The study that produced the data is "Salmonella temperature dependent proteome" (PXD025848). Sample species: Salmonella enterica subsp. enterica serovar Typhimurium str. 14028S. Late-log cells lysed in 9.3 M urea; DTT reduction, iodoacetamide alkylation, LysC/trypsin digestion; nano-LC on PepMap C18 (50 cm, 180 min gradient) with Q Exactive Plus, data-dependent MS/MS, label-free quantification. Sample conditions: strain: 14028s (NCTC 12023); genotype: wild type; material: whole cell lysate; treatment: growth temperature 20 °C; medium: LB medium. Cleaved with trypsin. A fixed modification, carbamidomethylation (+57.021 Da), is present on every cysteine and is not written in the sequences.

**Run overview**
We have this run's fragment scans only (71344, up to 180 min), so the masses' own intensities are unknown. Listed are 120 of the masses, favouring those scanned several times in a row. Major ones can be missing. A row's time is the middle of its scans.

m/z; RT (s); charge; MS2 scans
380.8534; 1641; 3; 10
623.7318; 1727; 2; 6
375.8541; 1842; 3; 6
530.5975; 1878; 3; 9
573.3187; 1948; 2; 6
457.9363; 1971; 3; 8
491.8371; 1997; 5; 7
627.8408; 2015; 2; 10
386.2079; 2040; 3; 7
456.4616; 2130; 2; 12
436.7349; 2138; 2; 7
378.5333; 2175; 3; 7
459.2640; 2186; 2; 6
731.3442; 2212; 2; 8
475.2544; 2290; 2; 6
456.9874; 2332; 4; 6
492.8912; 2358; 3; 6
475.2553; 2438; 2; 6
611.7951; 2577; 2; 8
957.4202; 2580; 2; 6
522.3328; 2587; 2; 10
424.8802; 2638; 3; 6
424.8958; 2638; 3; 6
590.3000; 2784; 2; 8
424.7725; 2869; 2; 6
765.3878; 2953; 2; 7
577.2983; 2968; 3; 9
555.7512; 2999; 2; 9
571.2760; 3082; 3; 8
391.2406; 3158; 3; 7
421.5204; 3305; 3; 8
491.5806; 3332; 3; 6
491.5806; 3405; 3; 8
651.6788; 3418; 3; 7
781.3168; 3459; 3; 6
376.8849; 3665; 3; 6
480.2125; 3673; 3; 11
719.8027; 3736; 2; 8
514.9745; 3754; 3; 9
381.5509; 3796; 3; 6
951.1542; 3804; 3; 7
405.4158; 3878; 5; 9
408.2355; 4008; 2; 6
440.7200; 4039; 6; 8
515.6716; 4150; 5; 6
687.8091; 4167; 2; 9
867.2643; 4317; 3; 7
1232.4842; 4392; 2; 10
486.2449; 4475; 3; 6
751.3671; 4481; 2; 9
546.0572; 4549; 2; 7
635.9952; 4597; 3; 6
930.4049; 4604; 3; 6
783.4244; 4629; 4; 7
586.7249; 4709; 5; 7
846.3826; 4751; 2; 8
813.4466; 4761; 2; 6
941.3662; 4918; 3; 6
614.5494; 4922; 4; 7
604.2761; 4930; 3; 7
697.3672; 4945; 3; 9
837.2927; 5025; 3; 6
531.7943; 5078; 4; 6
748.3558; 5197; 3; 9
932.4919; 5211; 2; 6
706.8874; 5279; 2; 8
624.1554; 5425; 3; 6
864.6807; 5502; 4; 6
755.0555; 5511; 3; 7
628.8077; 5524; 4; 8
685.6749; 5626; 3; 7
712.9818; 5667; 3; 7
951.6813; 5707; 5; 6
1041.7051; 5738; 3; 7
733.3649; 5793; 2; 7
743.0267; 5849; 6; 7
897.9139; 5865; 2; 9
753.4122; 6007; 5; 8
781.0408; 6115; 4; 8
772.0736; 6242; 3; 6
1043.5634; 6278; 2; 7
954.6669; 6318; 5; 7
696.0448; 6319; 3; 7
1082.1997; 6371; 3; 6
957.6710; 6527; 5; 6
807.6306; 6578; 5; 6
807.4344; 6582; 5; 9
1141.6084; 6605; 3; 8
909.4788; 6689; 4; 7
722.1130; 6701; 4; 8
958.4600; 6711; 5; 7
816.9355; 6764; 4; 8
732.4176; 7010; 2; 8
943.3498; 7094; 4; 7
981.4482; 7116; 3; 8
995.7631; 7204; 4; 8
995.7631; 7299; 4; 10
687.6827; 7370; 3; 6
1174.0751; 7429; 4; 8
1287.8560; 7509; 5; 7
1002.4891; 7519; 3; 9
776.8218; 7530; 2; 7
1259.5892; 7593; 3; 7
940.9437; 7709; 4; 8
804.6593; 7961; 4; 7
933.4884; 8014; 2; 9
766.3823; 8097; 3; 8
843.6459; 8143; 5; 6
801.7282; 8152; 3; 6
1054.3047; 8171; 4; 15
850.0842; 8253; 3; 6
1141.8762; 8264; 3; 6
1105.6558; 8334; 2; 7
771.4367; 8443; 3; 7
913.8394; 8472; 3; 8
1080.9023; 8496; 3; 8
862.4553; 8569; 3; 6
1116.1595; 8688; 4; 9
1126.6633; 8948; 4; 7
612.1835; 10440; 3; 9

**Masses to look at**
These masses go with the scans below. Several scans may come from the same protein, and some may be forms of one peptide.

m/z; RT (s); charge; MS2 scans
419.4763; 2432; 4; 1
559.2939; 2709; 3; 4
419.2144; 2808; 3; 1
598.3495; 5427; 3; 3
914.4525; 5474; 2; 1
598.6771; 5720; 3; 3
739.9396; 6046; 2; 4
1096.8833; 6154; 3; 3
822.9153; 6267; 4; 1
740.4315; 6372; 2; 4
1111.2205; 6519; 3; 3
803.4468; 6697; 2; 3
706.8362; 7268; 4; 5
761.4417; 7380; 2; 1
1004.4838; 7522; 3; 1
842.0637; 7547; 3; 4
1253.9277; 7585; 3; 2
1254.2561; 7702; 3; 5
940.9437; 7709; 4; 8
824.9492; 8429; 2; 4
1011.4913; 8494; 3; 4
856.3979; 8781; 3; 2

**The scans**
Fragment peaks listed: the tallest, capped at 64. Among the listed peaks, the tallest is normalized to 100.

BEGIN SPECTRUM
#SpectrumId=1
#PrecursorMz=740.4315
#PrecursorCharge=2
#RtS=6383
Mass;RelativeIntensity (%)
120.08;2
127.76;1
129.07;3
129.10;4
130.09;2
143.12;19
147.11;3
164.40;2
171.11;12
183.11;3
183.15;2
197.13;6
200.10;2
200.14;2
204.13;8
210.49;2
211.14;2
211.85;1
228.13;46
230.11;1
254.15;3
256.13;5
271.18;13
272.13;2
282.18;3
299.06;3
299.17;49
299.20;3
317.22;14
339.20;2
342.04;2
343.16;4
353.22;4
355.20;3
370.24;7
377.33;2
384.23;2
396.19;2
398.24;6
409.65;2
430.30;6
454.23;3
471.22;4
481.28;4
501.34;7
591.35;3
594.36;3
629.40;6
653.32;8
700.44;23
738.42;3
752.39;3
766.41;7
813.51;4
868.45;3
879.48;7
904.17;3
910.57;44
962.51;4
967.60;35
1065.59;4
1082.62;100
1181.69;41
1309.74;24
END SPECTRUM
Call: AVGAVN(+0.98)GPIAQAILGK
ID confidence: very strong, 99%
Other contenders: n/a
Source protein: Enolase (eno, P64076)
Annotated peaks: 1082.62 y(11) | 299.17 b(4) | 228.13 b(3) | 910.57 y(9) | 1181.69 y(12) | 967.60 y(10) | 700.44 y(7) | 143.12 a(2) | 317.22 y(3) | 271.18 a(4) | 171.11 b(2) | 204.13 y(2) | 501.34 y(5) | 370.24 a(5) | 629.40 y(6) | 430.30 y(4) | 398.24 b(5) | 481.28 int. PIAQA | 129.10 y(1)-H2O | 813.51 y(8) | 343.16 int. GAVN(+0.98) | 1065.59 y(11)-NH3 | 591.35 y(12)++ | 147.11 y(1) | 594.36 int. PIAQAI | 282.18 int. PIA | 129.07 int. GA | 200.10 int. AQ | 200.14 a(3) | 339.20 int. GPIA | 183.15 int. PI-CO | 130.09 y(1)-NH3 | 272.13 int. VN(+0.98)G | 211.14 int. PI

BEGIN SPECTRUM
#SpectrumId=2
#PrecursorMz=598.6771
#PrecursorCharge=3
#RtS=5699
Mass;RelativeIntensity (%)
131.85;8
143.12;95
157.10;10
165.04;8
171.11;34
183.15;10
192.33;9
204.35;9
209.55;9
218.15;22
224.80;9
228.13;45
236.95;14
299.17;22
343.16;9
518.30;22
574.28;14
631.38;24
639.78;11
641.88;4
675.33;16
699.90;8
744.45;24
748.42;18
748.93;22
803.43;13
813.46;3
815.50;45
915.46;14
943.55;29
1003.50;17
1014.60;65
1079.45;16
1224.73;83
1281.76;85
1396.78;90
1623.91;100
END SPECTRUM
Against scan 1, this peptide measures about 314.16 Da heavier. Recurring here: scan 1's b(2), b(3) and b(4). Shifted by that mass: that scan's y(2) to 518.30 (y(5) here), y(3) to 631.38 (y(6) here), y(4) to 744.45 (y(7) here), y(5) to 815.50 (y(8) here), y(6) to 943.55 (y(9) here).
Call: AVGAVN(+0.98)GPIAQAILGKDAK
ID confidence: strong, 90%
Other contenders: n/a
Source protein: Enolase (eno, P64076)
Annotated peaks: 1623.91 y(17) | 143.12 a(2) | 1396.78 y(14) | 1281.76 y(13) | 1224.73 y(12) | 1014.60 y(10) | 815.50 y(8) | 228.13 b(3) | 171.11 b(2) | 943.55 y(9) | 744.45 y(7) | 631.38 y(6) | 299.17 b(4) | 218.15 y(2) | 518.30 y(5) | 748.42 y(15)++ | 157.10 int. VG | 343.16 int. GAVN(+0.98)

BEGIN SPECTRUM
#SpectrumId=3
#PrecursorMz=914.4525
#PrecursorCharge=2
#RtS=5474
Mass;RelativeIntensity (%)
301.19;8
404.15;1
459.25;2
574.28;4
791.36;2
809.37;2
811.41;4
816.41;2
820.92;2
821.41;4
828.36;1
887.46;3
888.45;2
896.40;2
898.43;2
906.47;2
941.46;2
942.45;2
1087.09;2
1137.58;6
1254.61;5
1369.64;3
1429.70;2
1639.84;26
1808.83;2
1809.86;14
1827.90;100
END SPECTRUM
Call: (+42.01)-M(+15.99)PLYEHIAELNGTPGK
ID confidence: weak, 45%
Other contenders: other (weak, 55%)
Source protein: Enolase (eno, P64076), if the peptide is right
Annotated peaks: 1827.90 precursor | 301.19 y(3) | 811.41 y(15)-NH3++ | 1369.64 b(11) | 942.45 b(7) | 459.25 y(5)

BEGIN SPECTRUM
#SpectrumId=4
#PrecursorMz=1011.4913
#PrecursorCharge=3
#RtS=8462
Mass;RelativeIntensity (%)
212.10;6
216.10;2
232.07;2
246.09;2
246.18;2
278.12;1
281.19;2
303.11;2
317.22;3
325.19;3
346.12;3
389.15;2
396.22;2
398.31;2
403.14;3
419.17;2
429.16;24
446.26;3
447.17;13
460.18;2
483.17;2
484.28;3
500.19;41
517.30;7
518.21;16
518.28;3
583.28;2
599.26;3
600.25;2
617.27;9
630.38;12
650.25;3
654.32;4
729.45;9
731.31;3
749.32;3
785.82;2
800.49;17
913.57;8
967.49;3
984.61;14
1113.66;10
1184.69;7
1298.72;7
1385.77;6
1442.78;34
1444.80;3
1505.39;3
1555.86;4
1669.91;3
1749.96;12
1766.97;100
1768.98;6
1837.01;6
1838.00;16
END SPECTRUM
Call: (+43.01)-GMNTAVGDEGGYAPNLGSNAEALAVIAEAVK
ID confidence: strong, 85%
Other contenders: other (very weak, 15%)
Source protein: Enolase (eno, P64076)
Annotated peaks: 1766.97 y(18) | 500.19 b(5)-H2O | 1442.78 y(15) | 429.16 b(4)-H2O | 800.49 y(8) | 518.21 b(5) | 1838.00 y(19) | 984.61 y(10) | 447.17 b(4) | 630.38 y(6) | 1113.66 y(11) | 729.45 y(7) | 617.27 b(6) | 913.57 y(9) | 1298.72 y(13) | 517.30 y(5) | 1184.69 y(12) | 212.10 int. PN | 1385.77 y(14) | 1555.86 y(16) | 346.12 b(3) | 1669.91 y(17) | 325.19 int. PNL | 317.22 y(3) | 599.26 b(6)-H2O | 446.26 y(4) | 583.28 int. PNLGSN | 216.10 int. NT | 600.25 b(6)-NH3 | 419.17 a(4) | 246.09 int. MN | 246.18 y(2) | 232.07 b(2) | 396.22 int. APNL | 278.12 int. GGY

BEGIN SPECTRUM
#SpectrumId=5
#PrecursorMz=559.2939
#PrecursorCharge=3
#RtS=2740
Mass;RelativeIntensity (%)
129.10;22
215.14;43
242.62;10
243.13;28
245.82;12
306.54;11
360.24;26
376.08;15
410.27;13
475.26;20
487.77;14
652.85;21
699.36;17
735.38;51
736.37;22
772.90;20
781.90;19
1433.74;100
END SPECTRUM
Call: IEEALGEKAPYN(+0.98)GRK
ID confidence: strong, 90%
Other contenders: n/a
Source protein: Enolase (eno, P64076)
Annotated peaks: 1433.74 y(13) | 735.38 y(6) | 215.14 a(2) | 243.13 b(2) | 360.24 y(3) | 129.10 y(1)-H2O | 652.85 y(12)++ | 772.90 y(14)-H2O++ | 475.26 y(4) | 781.90 y(14)++

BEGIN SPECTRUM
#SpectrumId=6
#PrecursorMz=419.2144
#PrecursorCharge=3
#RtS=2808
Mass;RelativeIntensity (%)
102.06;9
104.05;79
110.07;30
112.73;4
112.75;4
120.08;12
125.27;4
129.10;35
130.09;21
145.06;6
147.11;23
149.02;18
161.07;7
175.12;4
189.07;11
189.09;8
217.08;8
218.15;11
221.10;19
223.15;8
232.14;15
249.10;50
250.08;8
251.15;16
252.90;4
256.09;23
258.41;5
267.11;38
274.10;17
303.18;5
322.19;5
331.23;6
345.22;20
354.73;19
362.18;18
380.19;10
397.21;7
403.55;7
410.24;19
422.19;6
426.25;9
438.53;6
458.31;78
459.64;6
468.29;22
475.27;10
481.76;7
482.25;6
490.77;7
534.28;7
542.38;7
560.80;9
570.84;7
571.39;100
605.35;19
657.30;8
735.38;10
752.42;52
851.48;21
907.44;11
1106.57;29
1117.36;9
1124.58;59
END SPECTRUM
Call: MGSEVFHHLAK
ID confidence: very strong, 99%
Other contenders: n/a
Source protein: Enolase (eno, P64076)
Annotated peaks: 104.05 imm(M) | 1124.58 y(10) | 752.42 y(6) | 129.10 y(1)-H2O | 110.07 imm(H) | 1106.57 y(10)-H2O | 147.11 y(1) | 256.09 int. GSE-H2O | 468.29 y(4) | 130.09 y(1)-NH3 | 851.48 y(7) | 605.35 y(5) | 274.10 int. GSE | 251.15 int. HL | 120.08 imm(F) | 218.15 y(2) | 189.07 b(2) | 735.38 y(6)-NH3 | 102.06 imm(E) | 426.25 y(7)++ | 223.15 int. HL-CO | 217.08 int. SE | 189.09 int. SE-CO | 534.28 y(9)++ | 481.76 y(8)-H2O++ | 490.77 y(8)++ | 161.07 a(2) | 145.06 int. GS | 331.23 y(3) | 482.25 y(8)-NH3++ | 303.18 y(5)++ | 322.19 int. HLA
Likely co-fragmented peptide: EHILLGR, 2+, precursor 419.25. Ions: 175.12 y(1) | 232.14 y(2) | 267.11 b(2) | 345.22 y(3) | 380.19 b(3) | 458.31 y(4) | 571.39 y(5)

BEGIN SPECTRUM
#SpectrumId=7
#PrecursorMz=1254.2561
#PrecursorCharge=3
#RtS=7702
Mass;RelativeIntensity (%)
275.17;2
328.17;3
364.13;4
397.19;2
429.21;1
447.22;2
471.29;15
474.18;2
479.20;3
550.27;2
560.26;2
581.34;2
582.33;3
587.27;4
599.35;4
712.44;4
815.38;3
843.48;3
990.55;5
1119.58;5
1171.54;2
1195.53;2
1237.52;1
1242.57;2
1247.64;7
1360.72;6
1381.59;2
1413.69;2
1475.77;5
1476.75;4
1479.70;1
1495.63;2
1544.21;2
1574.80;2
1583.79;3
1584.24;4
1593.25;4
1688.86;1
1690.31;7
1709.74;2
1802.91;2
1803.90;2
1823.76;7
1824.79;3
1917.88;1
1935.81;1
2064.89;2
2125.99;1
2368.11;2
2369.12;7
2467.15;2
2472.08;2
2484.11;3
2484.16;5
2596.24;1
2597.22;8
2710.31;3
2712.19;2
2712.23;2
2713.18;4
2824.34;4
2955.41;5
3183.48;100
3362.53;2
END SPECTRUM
Call: YSMPVPMMNIIN(+0.98)GGEHADNNVDIQEFMIQPVGAK
ID confidence: strong, 95%
Other contenders: n/a
Source protein: Enolase (eno, P64076)
Annotated peaks: 3183.48 y(29) | 471.29 y(5) | 2597.22 y(24) | 2369.12 y(22) | 1247.64 y(11) | 1690.31 y(31)++ | 1360.72 y(12) | 2955.41 y(27) | 2484.16 y(23) | 990.55 y(9) | 1119.58 y(10) | 1475.77 y(13) | 364.13 b(3)-H2O | 2824.34 y(26) | 587.27 int. PMMNI | 599.35 y(6) | 712.44 y(7) | 582.33 y(6)-NH3 | 843.48 y(8) | 328.17 int. MPV | 479.20 b(4) | 2710.31 y(25) | 1803.90 y(16) iso1 | 474.18 int. PMMN | 275.17 y(3) | 1242.57 y(23)++ | 2467.15 y(23)-NH3 | 560.26 b(5)-H2O | 1802.91 y(16) | 1574.80 y(14) | 1688.86 y(15)

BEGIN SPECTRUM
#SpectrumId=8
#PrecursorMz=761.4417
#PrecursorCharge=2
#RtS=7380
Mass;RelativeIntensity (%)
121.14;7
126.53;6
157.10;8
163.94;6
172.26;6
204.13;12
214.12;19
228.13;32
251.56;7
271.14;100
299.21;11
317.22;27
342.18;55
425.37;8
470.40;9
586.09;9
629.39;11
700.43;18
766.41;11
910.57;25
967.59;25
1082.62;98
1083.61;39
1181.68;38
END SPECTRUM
Relative to scan 1, this peptide measures about 42.02 Da heavier. Recurring here: scan 1's y(2), y(3), y(6), y(7), y(9) and y(10).
Call: (+43.01)-AVGAVNGPIAQAILGK
ID confidence: strong, 90%
Other contenders: n/a
Source protein: Enolase (eno, P64076)
Annotated peaks: 271.14 b(3) | 342.18 b(4) | 228.13 int. VGA | 317.22 y(3) | 967.59 y(10) | 910.57 y(9) | 214.12 b(2) | 700.43 y(7) | 204.13 y(2) | 299.21 y(3)-H2O | 629.39 y(6) | 157.10 int. VG

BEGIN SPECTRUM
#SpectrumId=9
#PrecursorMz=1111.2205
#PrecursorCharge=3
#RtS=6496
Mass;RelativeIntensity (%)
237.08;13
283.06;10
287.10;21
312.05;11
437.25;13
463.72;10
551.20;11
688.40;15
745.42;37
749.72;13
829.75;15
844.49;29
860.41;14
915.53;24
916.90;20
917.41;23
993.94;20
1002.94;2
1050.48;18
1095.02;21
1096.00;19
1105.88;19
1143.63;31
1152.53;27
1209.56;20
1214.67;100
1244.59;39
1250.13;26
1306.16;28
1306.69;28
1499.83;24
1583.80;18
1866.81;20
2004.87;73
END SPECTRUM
Call: no peptide assigned

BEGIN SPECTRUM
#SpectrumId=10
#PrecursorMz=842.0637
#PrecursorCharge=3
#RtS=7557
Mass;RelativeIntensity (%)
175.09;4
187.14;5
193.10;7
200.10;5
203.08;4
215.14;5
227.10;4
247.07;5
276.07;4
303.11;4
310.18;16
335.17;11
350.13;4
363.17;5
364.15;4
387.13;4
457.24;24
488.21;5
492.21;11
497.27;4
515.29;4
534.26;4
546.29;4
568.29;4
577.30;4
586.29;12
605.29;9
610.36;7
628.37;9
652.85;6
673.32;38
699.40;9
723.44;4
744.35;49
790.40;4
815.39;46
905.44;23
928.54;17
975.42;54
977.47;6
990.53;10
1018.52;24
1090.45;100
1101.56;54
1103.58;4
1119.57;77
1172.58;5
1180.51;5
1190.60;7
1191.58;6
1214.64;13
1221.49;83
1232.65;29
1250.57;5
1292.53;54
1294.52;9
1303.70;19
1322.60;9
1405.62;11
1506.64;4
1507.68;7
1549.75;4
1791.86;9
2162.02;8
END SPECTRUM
Call: AAGYELGKDITLAMDCAASEFYK
ID confidence: very strong, 99%
Other contenders: n/a
Source protein: Enolase (eno, P64076)
Annotated peaks: 1090.45 y(9) | 1221.49 y(10) | 1119.57 b(11) | 975.42 y(8) | 1101.56 b(11)-H2O | 1292.53 y(11) | 744.35 y(6) | 815.39 y(7) | 673.32 y(5) | 1232.65 b(12) | 1018.52 b(10) | 457.24 y(3) | 905.44 b(9) | 1303.70 b(13) | 310.18 y(2) | 1214.64 b(12)-H2O | 586.29 y(4) | 335.17 a(4) | 492.21 b(5) | 1405.62 y(12) | 990.53 a(10) | 605.29 b(6) | 2162.02 y(19) | 187.14 int. IT-CO | 488.21 y(8)++ | 215.14 int. IT | 200.10 b(3) | 247.07 int. MD | 363.17 b(4) | 1506.64 y(13) | 1549.75 b(15) | 364.15 int. SEF | 577.30 a(6) | 790.40 b(8) | 350.13 int. GYE | 203.08 int. AM | 276.07 int. DC | 303.11 int. CAA | 175.09 int. AM-CO

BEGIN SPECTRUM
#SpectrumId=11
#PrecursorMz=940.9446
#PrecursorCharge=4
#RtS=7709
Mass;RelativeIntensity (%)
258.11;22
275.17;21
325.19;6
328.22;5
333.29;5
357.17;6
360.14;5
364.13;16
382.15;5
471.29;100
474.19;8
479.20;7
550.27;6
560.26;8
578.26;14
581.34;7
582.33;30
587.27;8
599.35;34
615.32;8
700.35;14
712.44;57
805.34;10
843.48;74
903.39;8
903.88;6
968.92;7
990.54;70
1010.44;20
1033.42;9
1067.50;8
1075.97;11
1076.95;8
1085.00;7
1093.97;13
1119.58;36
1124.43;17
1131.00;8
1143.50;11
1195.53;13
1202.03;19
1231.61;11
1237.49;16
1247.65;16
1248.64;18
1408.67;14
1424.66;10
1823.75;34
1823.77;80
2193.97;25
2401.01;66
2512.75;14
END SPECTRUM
The same neutral mass as scan 7, at another charge and at about the same time. The peaks in common include that scan's y(3), y(5), y(6), y(7), y(8), y(9), y(10) and y(11).
Call: YSMPVPMMNIIN(+0.98)GGEHADNNVDIQEFMIQPVGAK
ID confidence: weak, 60%
Other contenders: YSMPVPMMNIINGGEHADNN(+0.98)VDIQEFMIQPVGAK (very weak, 10%); YSMPVPMMNIINGGEHADN(+0.98)NVDIQEFMIQPVGAK (very weak, 10%); YSMPVPMMN(+0.98)IINGGEHADNNVDIQEFMIQPVGAK (very weak, 10%); other (very weak, 10%)
Localization is not certain.
Source protein: Enolase (eno, P64076)
Annotated peaks, assuming the first: 471.29 y(5) | 843.48 y(8) | 990.54 y(9) | 2401.01 b(22) | 712.44 y(7) | 1119.58 y(10) | 599.35 y(6) | 582.33 y(6)-NH3 | 258.11 int. QE | 275.17 y(3) | 364.13 b(3)-H2O | 1247.65 y(11) | 578.26 b(5) | 700.35 int. PMMNII | 1093.97 b(20)++ | 1143.50 b(21)++ | 1033.42 b(9)-H2O | 560.26 b(5)-H2O | 587.27 int. PMMNI | 615.32 y(11)-H2O++ | 474.19 int. PMMN | 479.20 b(4) | 325.19 int. QPV | 550.27 a(5) | 360.14 int. PMM | 382.15 b(3)

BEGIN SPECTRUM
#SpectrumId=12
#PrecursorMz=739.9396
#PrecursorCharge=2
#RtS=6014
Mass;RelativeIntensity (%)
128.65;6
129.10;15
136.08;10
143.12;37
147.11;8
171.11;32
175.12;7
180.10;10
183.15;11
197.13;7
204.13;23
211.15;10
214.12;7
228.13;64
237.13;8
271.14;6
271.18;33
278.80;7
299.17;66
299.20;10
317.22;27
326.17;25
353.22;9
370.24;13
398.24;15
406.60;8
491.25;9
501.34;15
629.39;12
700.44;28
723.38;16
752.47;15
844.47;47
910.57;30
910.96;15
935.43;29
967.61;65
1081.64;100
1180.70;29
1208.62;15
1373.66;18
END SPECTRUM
Compared with scan 1, this peptide measures about 0.98 Da lighter. Shared peaks include that scan's b(5), y(1), y(2), y(3), y(5), y(7), y(9) and y(10). Shifted by that mass: scan 1's y(11) to 1081.64, y(12) to 1180.70.
Call: AVGAVNGPIAQAILGK
ID confidence: very strong, 99%
Other contenders: n/a
Source protein: Enolase (eno, P64076)
Annotated peaks: 1081.64 y(11) | 299.17 b(4) | 967.61 y(10) | 228.13 b(3) | 143.12 a(2) | 271.18 a(4) | 171.11 b(2) | 910.57 y(9) | 1180.70 y(12) | 700.44 y(7) | 317.22 y(3) | 204.13 y(2) | 129.10 y(1)-H2O | 501.34 y(5) | 398.24 b(5) | 370.24 a(5) | 183.15 int. PI-CO | 211.15 int. PI | 147.11 y(1) | 214.12 int. VN | 271.14 int. VNG

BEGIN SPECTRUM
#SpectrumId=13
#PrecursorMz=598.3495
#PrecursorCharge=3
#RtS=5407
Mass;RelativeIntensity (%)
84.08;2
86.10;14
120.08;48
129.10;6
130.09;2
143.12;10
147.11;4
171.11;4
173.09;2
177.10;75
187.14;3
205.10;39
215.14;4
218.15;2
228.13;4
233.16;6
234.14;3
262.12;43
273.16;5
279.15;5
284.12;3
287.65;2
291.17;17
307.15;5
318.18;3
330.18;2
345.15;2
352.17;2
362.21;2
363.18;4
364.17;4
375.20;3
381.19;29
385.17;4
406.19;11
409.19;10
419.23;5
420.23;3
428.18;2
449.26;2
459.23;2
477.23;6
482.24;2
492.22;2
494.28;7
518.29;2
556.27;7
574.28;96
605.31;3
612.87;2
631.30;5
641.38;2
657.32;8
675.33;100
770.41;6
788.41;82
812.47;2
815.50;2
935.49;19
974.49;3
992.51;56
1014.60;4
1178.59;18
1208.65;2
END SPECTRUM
Against scan 2, this peptide measures about 0.98 Da lighter. The peaks in common include that scan's b(2), b(3), y(2), y(5), y(8) and y(10).
Call: AVGAVNGPIAQAILGKDAK
ID confidence: strong, 90%
Other contenders: n/a
Source protein: Enolase (eno, P64076)
Annotated peaks: 86.10 imm(L/I) | 143.12 a(2) | 494.28 b(6)-H2O | 129.10 y(1)-H2O | 228.13 b(3) | 147.11 y(1) | 1014.60 y(10) | 171.11 b(2) | 218.15 y(2) | 612.87 y(12)++ | 815.50 y(8) | 84.08 imm(K-NH3) | 641.38 y(13)++ | 130.09 y(1)-NH3 | 518.29 y(5)
Likely co-fragmented peptide: GFGFITPADGSK, 2+, precursor 598.80. Ions: 205.10 b(2) | 234.14 y(2) | 262.12 b(3) | 291.17 y(3) | 406.19 y(4) | 409.19 b(4) | 477.23 y(5) | 574.28 y(6) | 675.33 y(7) | 788.41 y(8) | 935.49 y(9) | 992.51 y(10)

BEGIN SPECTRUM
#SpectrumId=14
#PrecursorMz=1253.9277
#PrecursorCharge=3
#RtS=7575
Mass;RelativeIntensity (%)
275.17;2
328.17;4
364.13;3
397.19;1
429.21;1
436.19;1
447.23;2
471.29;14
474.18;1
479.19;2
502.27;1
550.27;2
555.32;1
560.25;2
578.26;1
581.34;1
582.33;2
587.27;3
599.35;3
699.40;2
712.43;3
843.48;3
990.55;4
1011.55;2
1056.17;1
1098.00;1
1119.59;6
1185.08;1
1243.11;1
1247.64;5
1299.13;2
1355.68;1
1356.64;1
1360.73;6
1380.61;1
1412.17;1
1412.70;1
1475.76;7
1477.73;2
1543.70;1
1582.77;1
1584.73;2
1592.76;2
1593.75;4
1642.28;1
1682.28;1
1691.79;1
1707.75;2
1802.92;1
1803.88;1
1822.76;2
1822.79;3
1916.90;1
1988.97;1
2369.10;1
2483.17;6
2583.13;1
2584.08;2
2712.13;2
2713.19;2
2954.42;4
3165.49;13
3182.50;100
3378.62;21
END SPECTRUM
Relative to scan 7, this peptide measures about 0.99 Da lighter. Recurring here: that scan's y(8), y(9), y(10), y(11), y(12), y(13), y(16) and y(22). Moved by the same mass: scan 7's y(23) to 2483.17, y(27) to 2954.42, y(29) to 3182.50.
Call: YSMPVPMMNIINGGEHADNNVDIQEFMIQPVGAK
ID confidence: very strong, 99%
Other contenders: n/a
Source protein: Enolase (eno, P64076)
Annotated peaks: 3182.50 y(29) | 3378.62 y(31) | 471.29 y(5) | 3165.49 y(29)-NH3 | 1475.76 y(13) | 2483.17 y(23) | 1119.59 y(10) | 1360.73 y(12) | 1247.64 y(11) | 2954.42 y(27) | 990.55 y(9) | 328.17 int. MPV | 712.43 y(7) | 599.35 y(6) | 843.48 y(8) | 364.13 b(3)-H2O | 587.27 int. PMMNI | 582.33 y(6)-NH3 | 1477.73 y(27)++ | 550.27 a(5) | 275.17 y(3) | 479.19 b(4) | 560.25 b(5)-H2O | 578.26 b(5) | 2369.10 y(22) | 1988.97 y(18) | 1582.77 y(29)-H2O++ | 1412.17 y(26)++ | 1802.92 y(16) | 1185.08 y(22)++ | 474.18 int. PMMN

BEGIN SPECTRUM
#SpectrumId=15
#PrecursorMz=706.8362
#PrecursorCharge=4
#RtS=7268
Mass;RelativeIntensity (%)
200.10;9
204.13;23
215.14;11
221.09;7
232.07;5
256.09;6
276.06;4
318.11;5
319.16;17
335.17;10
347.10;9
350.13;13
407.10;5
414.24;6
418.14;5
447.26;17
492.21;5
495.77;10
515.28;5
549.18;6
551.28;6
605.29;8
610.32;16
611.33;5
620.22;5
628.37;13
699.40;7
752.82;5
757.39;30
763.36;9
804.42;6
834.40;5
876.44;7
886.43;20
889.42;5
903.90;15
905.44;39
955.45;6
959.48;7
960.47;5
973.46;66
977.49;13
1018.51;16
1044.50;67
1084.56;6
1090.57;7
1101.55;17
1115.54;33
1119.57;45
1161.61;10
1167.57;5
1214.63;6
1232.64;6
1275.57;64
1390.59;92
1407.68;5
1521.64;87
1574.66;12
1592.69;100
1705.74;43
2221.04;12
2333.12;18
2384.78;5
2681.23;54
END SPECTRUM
Against scan 10, this peptide measures about 300.15 Da heavier. The peaks in common include that scan's b(3), b(5), b(6), b(9), b(11) and b(12). Shifted by that mass: scan 10's y(2) to 610.32 (y(5) here), y(3) to 757.39 (y(6) here), y(4) to 886.43 (y(7) here), y(5) to 973.46 (y(8) here), y(6) to 1044.50 (y(9) here).
Call: AAGYELGKDITLAMDCAASEFYKDGK
ID confidence: very strong, 99%
Other contenders: n/a
Source protein: Enolase (eno, P64076)
Annotated peaks: 1390.59 y(12) | 1521.64 y(13) | 1044.50 y(9) | 973.46 y(8) | 1275.57 y(11) | 1119.57 b(11) | 1705.74 y(15) | 905.44 b(9) | 1115.54 y(10) | 757.39 y(6) | 204.13 y(2) | 886.43 y(7) | 2333.12 y(21) | 1101.55 b(11)-H2O | 447.26 y(4) | 319.16 y(3) | 610.32 y(5) | 903.90 y(16)++ | 350.13 int. GYE | 1574.66 y(14)-H2O | 215.14 int. IT | 200.10 b(3) | 347.10 int. DCA | 605.29 b(6) | 221.09 int. GY | 1214.63 b(12)-H2O | 551.28 b(11)-H2O++ | 1232.64 b(12) | 414.24 int. LGKD | 955.45 y(8)-H2O | 407.10 int. MDC | 418.14 int. DCAA | 318.11 int. AMD | 492.21 b(5) | 232.07 int. CA | 276.06 int. DC

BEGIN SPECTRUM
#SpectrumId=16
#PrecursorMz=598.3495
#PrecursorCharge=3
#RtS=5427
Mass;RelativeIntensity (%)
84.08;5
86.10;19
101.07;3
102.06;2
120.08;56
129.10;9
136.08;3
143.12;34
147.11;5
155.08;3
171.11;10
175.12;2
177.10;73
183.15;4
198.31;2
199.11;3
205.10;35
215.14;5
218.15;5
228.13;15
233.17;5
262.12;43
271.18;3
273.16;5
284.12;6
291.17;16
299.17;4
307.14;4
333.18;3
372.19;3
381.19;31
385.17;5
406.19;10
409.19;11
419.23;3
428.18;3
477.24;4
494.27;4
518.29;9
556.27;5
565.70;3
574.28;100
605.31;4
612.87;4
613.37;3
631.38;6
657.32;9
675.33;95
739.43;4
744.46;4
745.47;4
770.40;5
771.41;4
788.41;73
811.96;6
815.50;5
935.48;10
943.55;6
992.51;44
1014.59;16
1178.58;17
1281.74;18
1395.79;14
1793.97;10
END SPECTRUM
Same precursor as scan 13 and at about the same time. Shared peaks include scan 13's b(2), b(3), y(1), y(2), y(5), y(8), y(10) and y(12)++.
Call: AVGAVNGPIAQAILGKDAK
ID confidence: very strong, 99%
Other contenders: n/a
Source protein: Enolase (eno, P64076)
Annotated peaks: 143.12 a(2) | 86.10 imm(L/I) | 1281.74 y(13) | 1014.59 y(10) | 228.13 b(3) | 1395.79 y(14) | 171.11 b(2) | 518.29 y(5) | 129.10 y(1)-H2O | 631.38 y(6) | 811.96 y(17)++ | 943.55 y(9) | 218.15 y(2) | 815.50 y(8) | 147.11 y(1) | 84.08 imm(K-NH3) | 494.27 b(6)-H2O | 299.17 b(4) | 744.46 y(7) | 612.87 y(12)++ | 739.43 y(15)-NH3++ | 333.18 y(3) | 271.18 a(4) | 613.37 y(6)-H2O | 101.07 imm(Q)
Likely co-fragmented peptide: GFGFITPADGSK, 2+, precursor 598.80. Ions: 205.10 b(2) | 262.12 b(3) | 291.17 y(3) | 406.19 y(4) | 409.19 b(4) | 574.28 y(6) | 675.33 y(7) | 788.41 y(8) | 935.48 y(9) | 992.51 y(10)

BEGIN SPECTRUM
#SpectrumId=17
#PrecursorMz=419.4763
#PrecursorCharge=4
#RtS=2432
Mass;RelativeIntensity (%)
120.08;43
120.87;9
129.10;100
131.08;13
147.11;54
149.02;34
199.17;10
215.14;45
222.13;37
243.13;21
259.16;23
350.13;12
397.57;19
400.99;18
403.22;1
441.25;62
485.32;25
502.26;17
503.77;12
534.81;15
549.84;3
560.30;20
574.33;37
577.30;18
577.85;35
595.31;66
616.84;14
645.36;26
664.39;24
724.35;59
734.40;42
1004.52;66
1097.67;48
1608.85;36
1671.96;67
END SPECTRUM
Call: IEEALGEKAPYNGRK
ID confidence: strong, 90%
Other contenders: n/a
Source protein: Enolase (eno, P64076)
Annotated peaks: 129.10 y(1)-H2O | 595.31 b(6)-H2O | 724.35 b(7)-H2O | 147.11 y(1) | 215.14 a(2) | 734.40 y(6) | 243.13 b(2) | 560.30 y(10)++ | 616.84 y(11)++ | 403.22 y(7)++

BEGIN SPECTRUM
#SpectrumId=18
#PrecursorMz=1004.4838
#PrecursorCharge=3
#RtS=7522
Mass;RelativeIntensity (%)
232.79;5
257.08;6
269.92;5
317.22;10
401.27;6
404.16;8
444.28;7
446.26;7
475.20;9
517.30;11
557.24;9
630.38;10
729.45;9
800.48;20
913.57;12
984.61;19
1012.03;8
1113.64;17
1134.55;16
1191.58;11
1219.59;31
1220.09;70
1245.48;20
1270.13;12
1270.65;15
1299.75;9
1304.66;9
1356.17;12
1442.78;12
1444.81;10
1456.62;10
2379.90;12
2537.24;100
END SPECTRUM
Call: GMNTAVGDEGGYAPNLGSNAEALAVIAEAVK plus a sodium ion in place of a proton (+21.982 Da), site not determined
ID confidence: weak, 40%
Other contenders: other (weak, 60%)
Source protein: Enolase (eno, P64076), if the peptide is right
Annotated peaks: 2537.24 y(26) | 1220.09 y(25)++ iso1 | 1219.59 y(25)++ | 1245.48 b(13) | 800.48 y(8) | 984.61 y(10) | 1113.64 y(11) | 1442.78 y(15) | 913.57 y(9) | 517.30 y(5) | 317.22 y(3) | 630.38 y(6) | 557.24 b(6)-NH3 | 1304.66 y(27)++ | 475.20 b(5) | 729.45 y(7) | 404.16 b(4) | 446.26 y(4)

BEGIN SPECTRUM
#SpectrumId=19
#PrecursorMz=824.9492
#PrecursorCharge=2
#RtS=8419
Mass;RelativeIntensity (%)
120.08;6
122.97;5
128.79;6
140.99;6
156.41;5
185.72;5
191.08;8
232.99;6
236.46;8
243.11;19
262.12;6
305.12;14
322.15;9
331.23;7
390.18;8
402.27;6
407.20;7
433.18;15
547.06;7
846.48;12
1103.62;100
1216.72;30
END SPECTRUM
Call: (+43.01)-FNQIGSLTETLAAIK
ID confidence: strong, 85%
Other contenders: other (very weak, 15%)
Source protein: Enolase (eno, P64076)
Annotated peaks: 1103.62 y(11) | 1216.72 y(12) | 243.11 int. NQ | 433.18 b(3) | 305.12 b(2) | 846.48 y(8) | 191.08 b(1) | 331.23 y(3) | 402.27 y(4) | 120.08 imm(F)

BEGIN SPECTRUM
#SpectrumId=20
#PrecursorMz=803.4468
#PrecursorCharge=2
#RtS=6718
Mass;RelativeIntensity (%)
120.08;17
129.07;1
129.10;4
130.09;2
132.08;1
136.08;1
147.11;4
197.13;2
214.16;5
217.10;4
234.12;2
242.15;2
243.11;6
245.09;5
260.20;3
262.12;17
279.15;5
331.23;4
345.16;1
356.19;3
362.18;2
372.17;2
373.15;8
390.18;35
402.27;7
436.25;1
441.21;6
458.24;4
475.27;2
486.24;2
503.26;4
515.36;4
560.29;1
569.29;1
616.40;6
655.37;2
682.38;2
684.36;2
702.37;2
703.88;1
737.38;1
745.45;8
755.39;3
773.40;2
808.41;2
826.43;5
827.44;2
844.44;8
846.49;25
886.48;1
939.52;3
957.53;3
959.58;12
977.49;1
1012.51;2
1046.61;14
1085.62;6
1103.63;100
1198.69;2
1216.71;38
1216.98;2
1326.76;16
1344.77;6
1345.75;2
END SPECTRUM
Relative to scan 19, this peptide measures about 43.00 Da lighter. Shared peaks include scan 19's y(3), y(4), y(8), y(11) and y(12). Moved by the same mass: that scan's b(2) to 262.12, b(3) to 390.18.
Call: FNQIGSLTETLAAIK
ID confidence: very strong, 99%
Other contenders: n/a
Source protein: Enolase (eno, P64076)
Annotated peaks: 1103.63 y(11) | 1216.71 y(12) | 390.18 b(3) | 846.49 y(8) | 262.12 b(2) | 120.08 imm(F) | 1326.76 y(13)-H2O | 1046.61 y(10) | 959.58 y(9) | 745.45 y(7) | 373.15 b(3)-NH3 | 402.27 y(4) | 243.11 int. NQ | 1344.77 y(13) | 616.40 y(6) | 1085.62 y(11)-H2O | 214.16 int. QI-CO | 245.09 b(2)-NH3 | 129.10 y(1)-H2O | 331.23 y(3) | 503.26 b(4) | 147.11 y(1) | 515.36 y(5) | 260.20 y(2) | 356.19 int. NQI | 475.27 a(4) | 362.18 a(3) | 242.15 int. QI | 372.17 b(3)-H2O | 234.12 a(2) | 130.09 y(1)-NH3 | 560.29 b(5)

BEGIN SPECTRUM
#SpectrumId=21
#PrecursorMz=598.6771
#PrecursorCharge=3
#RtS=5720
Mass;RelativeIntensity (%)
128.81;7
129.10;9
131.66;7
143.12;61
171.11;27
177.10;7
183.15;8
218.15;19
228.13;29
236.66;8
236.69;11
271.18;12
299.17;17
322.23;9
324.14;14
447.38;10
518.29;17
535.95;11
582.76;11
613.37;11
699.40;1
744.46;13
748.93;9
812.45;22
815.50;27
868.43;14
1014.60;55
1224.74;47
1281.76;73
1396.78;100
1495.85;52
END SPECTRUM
Same precursor as scan 2 and at about the same time. Shared peaks include that scan's y(2), y(5), y(7), y(8), y(10), y(12), y(13) and y(14).
Call: AVGAVN(+0.98)GPIAQAILGKDAK
ID confidence: strong, 95%
Other contenders: n/a
Source protein: Enolase (eno, P64076)
Annotated peaks: 1396.78 y(14) | 1281.76 y(13) | 143.12 a(2) | 1014.60 y(10) | 1495.85 y(15) | 1224.74 y(12) | 228.13 b(3) | 171.11 b(2) | 815.50 y(8) | 812.45 y(17)++ | 218.15 y(2) | 518.29 y(5) | 299.17 b(4) | 744.46 y(7) | 271.18 a(4) | 129.10 y(1)-H2O

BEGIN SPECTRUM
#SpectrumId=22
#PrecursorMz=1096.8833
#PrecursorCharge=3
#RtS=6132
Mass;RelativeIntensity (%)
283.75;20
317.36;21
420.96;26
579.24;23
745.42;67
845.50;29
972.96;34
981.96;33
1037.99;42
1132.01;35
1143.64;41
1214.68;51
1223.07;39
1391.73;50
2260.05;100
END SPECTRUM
Call: DAGYTAVISHRSGETEDATIADLAVGTAAGQIK
ID confidence: weak, 60%
Other contenders: other (weak, 40%)
Source protein: Enolase (eno, P64076), if the peptide is right
Annotated peaks: 745.42 y(8) | 1214.68 y(13) | 1037.99 b(20)++ | 1143.64 y(12) | 1223.07 b(24)++ | 579.24 b(6)

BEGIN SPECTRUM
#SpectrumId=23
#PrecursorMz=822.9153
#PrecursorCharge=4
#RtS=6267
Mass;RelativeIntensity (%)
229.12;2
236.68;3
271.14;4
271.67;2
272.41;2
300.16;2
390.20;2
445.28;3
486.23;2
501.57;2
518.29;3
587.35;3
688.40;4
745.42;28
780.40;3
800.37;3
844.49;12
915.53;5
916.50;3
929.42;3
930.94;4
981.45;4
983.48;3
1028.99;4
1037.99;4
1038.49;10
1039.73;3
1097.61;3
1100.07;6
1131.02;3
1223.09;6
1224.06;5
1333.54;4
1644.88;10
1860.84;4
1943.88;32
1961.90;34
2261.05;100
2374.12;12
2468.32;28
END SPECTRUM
Call: DAGYTAVISHRSGETEDATIADLAVGTAAGQIK
ID confidence: strong, 90%
Other contenders: n/a
Source protein: Enolase (eno, P64076)
Annotated peaks: 2261.05 b(22) | 1961.90 b(19) | 1943.88 b(19)-H2O | 745.42 y(8) | 2374.12 b(23) | 844.49 y(9) | 1223.09 b(24)++ | 915.53 y(10) | 1028.99 b(20)-H2O++ | 1860.84 b(18) | 930.94 b(18)++ | 688.40 y(7) | 1037.99 b(20)++ | 981.45 b(19)++ | 587.35 y(6) | 445.28 y(4) | 1131.02 b(22)++ | 300.16 int. IAD | 229.12 int. DL

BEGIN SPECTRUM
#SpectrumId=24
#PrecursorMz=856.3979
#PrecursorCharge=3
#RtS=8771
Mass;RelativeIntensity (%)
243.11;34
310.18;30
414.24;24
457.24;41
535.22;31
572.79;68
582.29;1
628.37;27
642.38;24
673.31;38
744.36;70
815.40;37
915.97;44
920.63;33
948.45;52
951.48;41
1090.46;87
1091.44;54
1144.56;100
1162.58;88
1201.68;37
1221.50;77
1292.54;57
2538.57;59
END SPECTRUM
Against scan 10, the neutral mass is about 43.00 Da heavier. The peaks in common include that scan's y(2), y(3), y(5), y(6), y(7), y(9), y(10) and y(11). Shifted by that mass: scan 10's b(3) to 243.11, b(5) to 535.22, b(9) to 948.45, b(11) to 1162.58.
Call: (+43.01)-AAGYELGKDITLAMDCAASEFYK
ID confidence: strong, 85%
Other contenders: other (very weak, 15%)
Source protein: Enolase (eno, P64076)
Annotated peaks: 1144.56 b(11)-H2O | 1162.58 b(11) | 1090.46 y(9) | 1221.50 y(10) | 744.36 y(6) | 572.79 b(11)-H2O++ | 1292.54 y(11) | 948.45 b(9) | 457.24 y(3) | 673.31 y(5) | 815.40 y(7) | 243.11 b(3) | 535.22 b(5) | 310.18 y(2)

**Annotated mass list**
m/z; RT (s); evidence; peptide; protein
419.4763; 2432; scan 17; IEEALGEKAPYNGRK; eno
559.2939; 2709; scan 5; IEEALGEKAPYN(+0.98)GRK; eno
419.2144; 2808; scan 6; MGSEVFHHLAK; eno
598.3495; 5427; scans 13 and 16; AVGAVNGPIAQAILGKDAK; eno
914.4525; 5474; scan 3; (+42.01)-M(+15.99)PLYEHIAELNGTPGK (only a guess); eno, if the peptide is right
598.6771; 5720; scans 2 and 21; AVGAVN(+0.98)GPIAQAILGKDAK; eno
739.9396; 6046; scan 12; AVGAVNGPIAQAILGK; eno
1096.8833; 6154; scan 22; DAGYTAVISHRSGETEDATIADLAVGTAAGQIK (uncertain); eno, if the peptide is right
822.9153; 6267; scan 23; DAGYTAVISHRSGETEDATIADLAVGTAAGQIK; eno
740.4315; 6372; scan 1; AVGAVN(+0.98)GPIAQAILGK; eno
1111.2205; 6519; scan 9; not assigned; -
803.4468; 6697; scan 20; FNQIGSLTETLAAIK; eno
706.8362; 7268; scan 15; AAGYELGKDITLAMDCAASEFYKDGK; eno
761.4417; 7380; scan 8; (+43.01)-AVGAVNGPIAQAILGK; eno
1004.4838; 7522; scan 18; GMNTAVGDEGGYAPNLGSNAEALAVIAEAVK with a sodium ion in place of a proton (+21.982 Da) (unlocalised) (only a guess); eno, if the peptide is right
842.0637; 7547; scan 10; AAGYELGKDITLAMDCAASEFYK; eno
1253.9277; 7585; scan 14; YSMPVPMMNIINGGEHADNNVDIQEFMIQPVGAK; eno
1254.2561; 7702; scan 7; YSMPVPMMNIIN(+0.98)GGEHADNNVDIQEFMIQPVGAK; eno
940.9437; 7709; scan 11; YSMPVPMMNIIN(+0.98)GGEHADNNVDIQEFMIQPVGAK (site uncertain); eno
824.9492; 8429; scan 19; (+43.01)-FNQIGSLTETLAAIK; eno
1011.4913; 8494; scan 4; (+43.01)-GMNTAVGDEGGYAPNLGSNAEALAVIAEAVK; eno
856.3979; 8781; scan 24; (+43.01)-AAGYELGKDITLAMDCAASEFYK; eno

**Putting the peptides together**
- Scans 1, 2, 4, 5, 6, 7, 8, 10, 11, 12, 13, 14, 15, 16, 17, 19, 20, 21, 23 and 24: 10 peptides of Enolase (eno, P64076). These scans cover residues 67-85, 144-177, 185-195, 201-257, 343-357, 361-393 and 412-426 of its 432 residues. Scans 3, 18 and 22 may belong here too.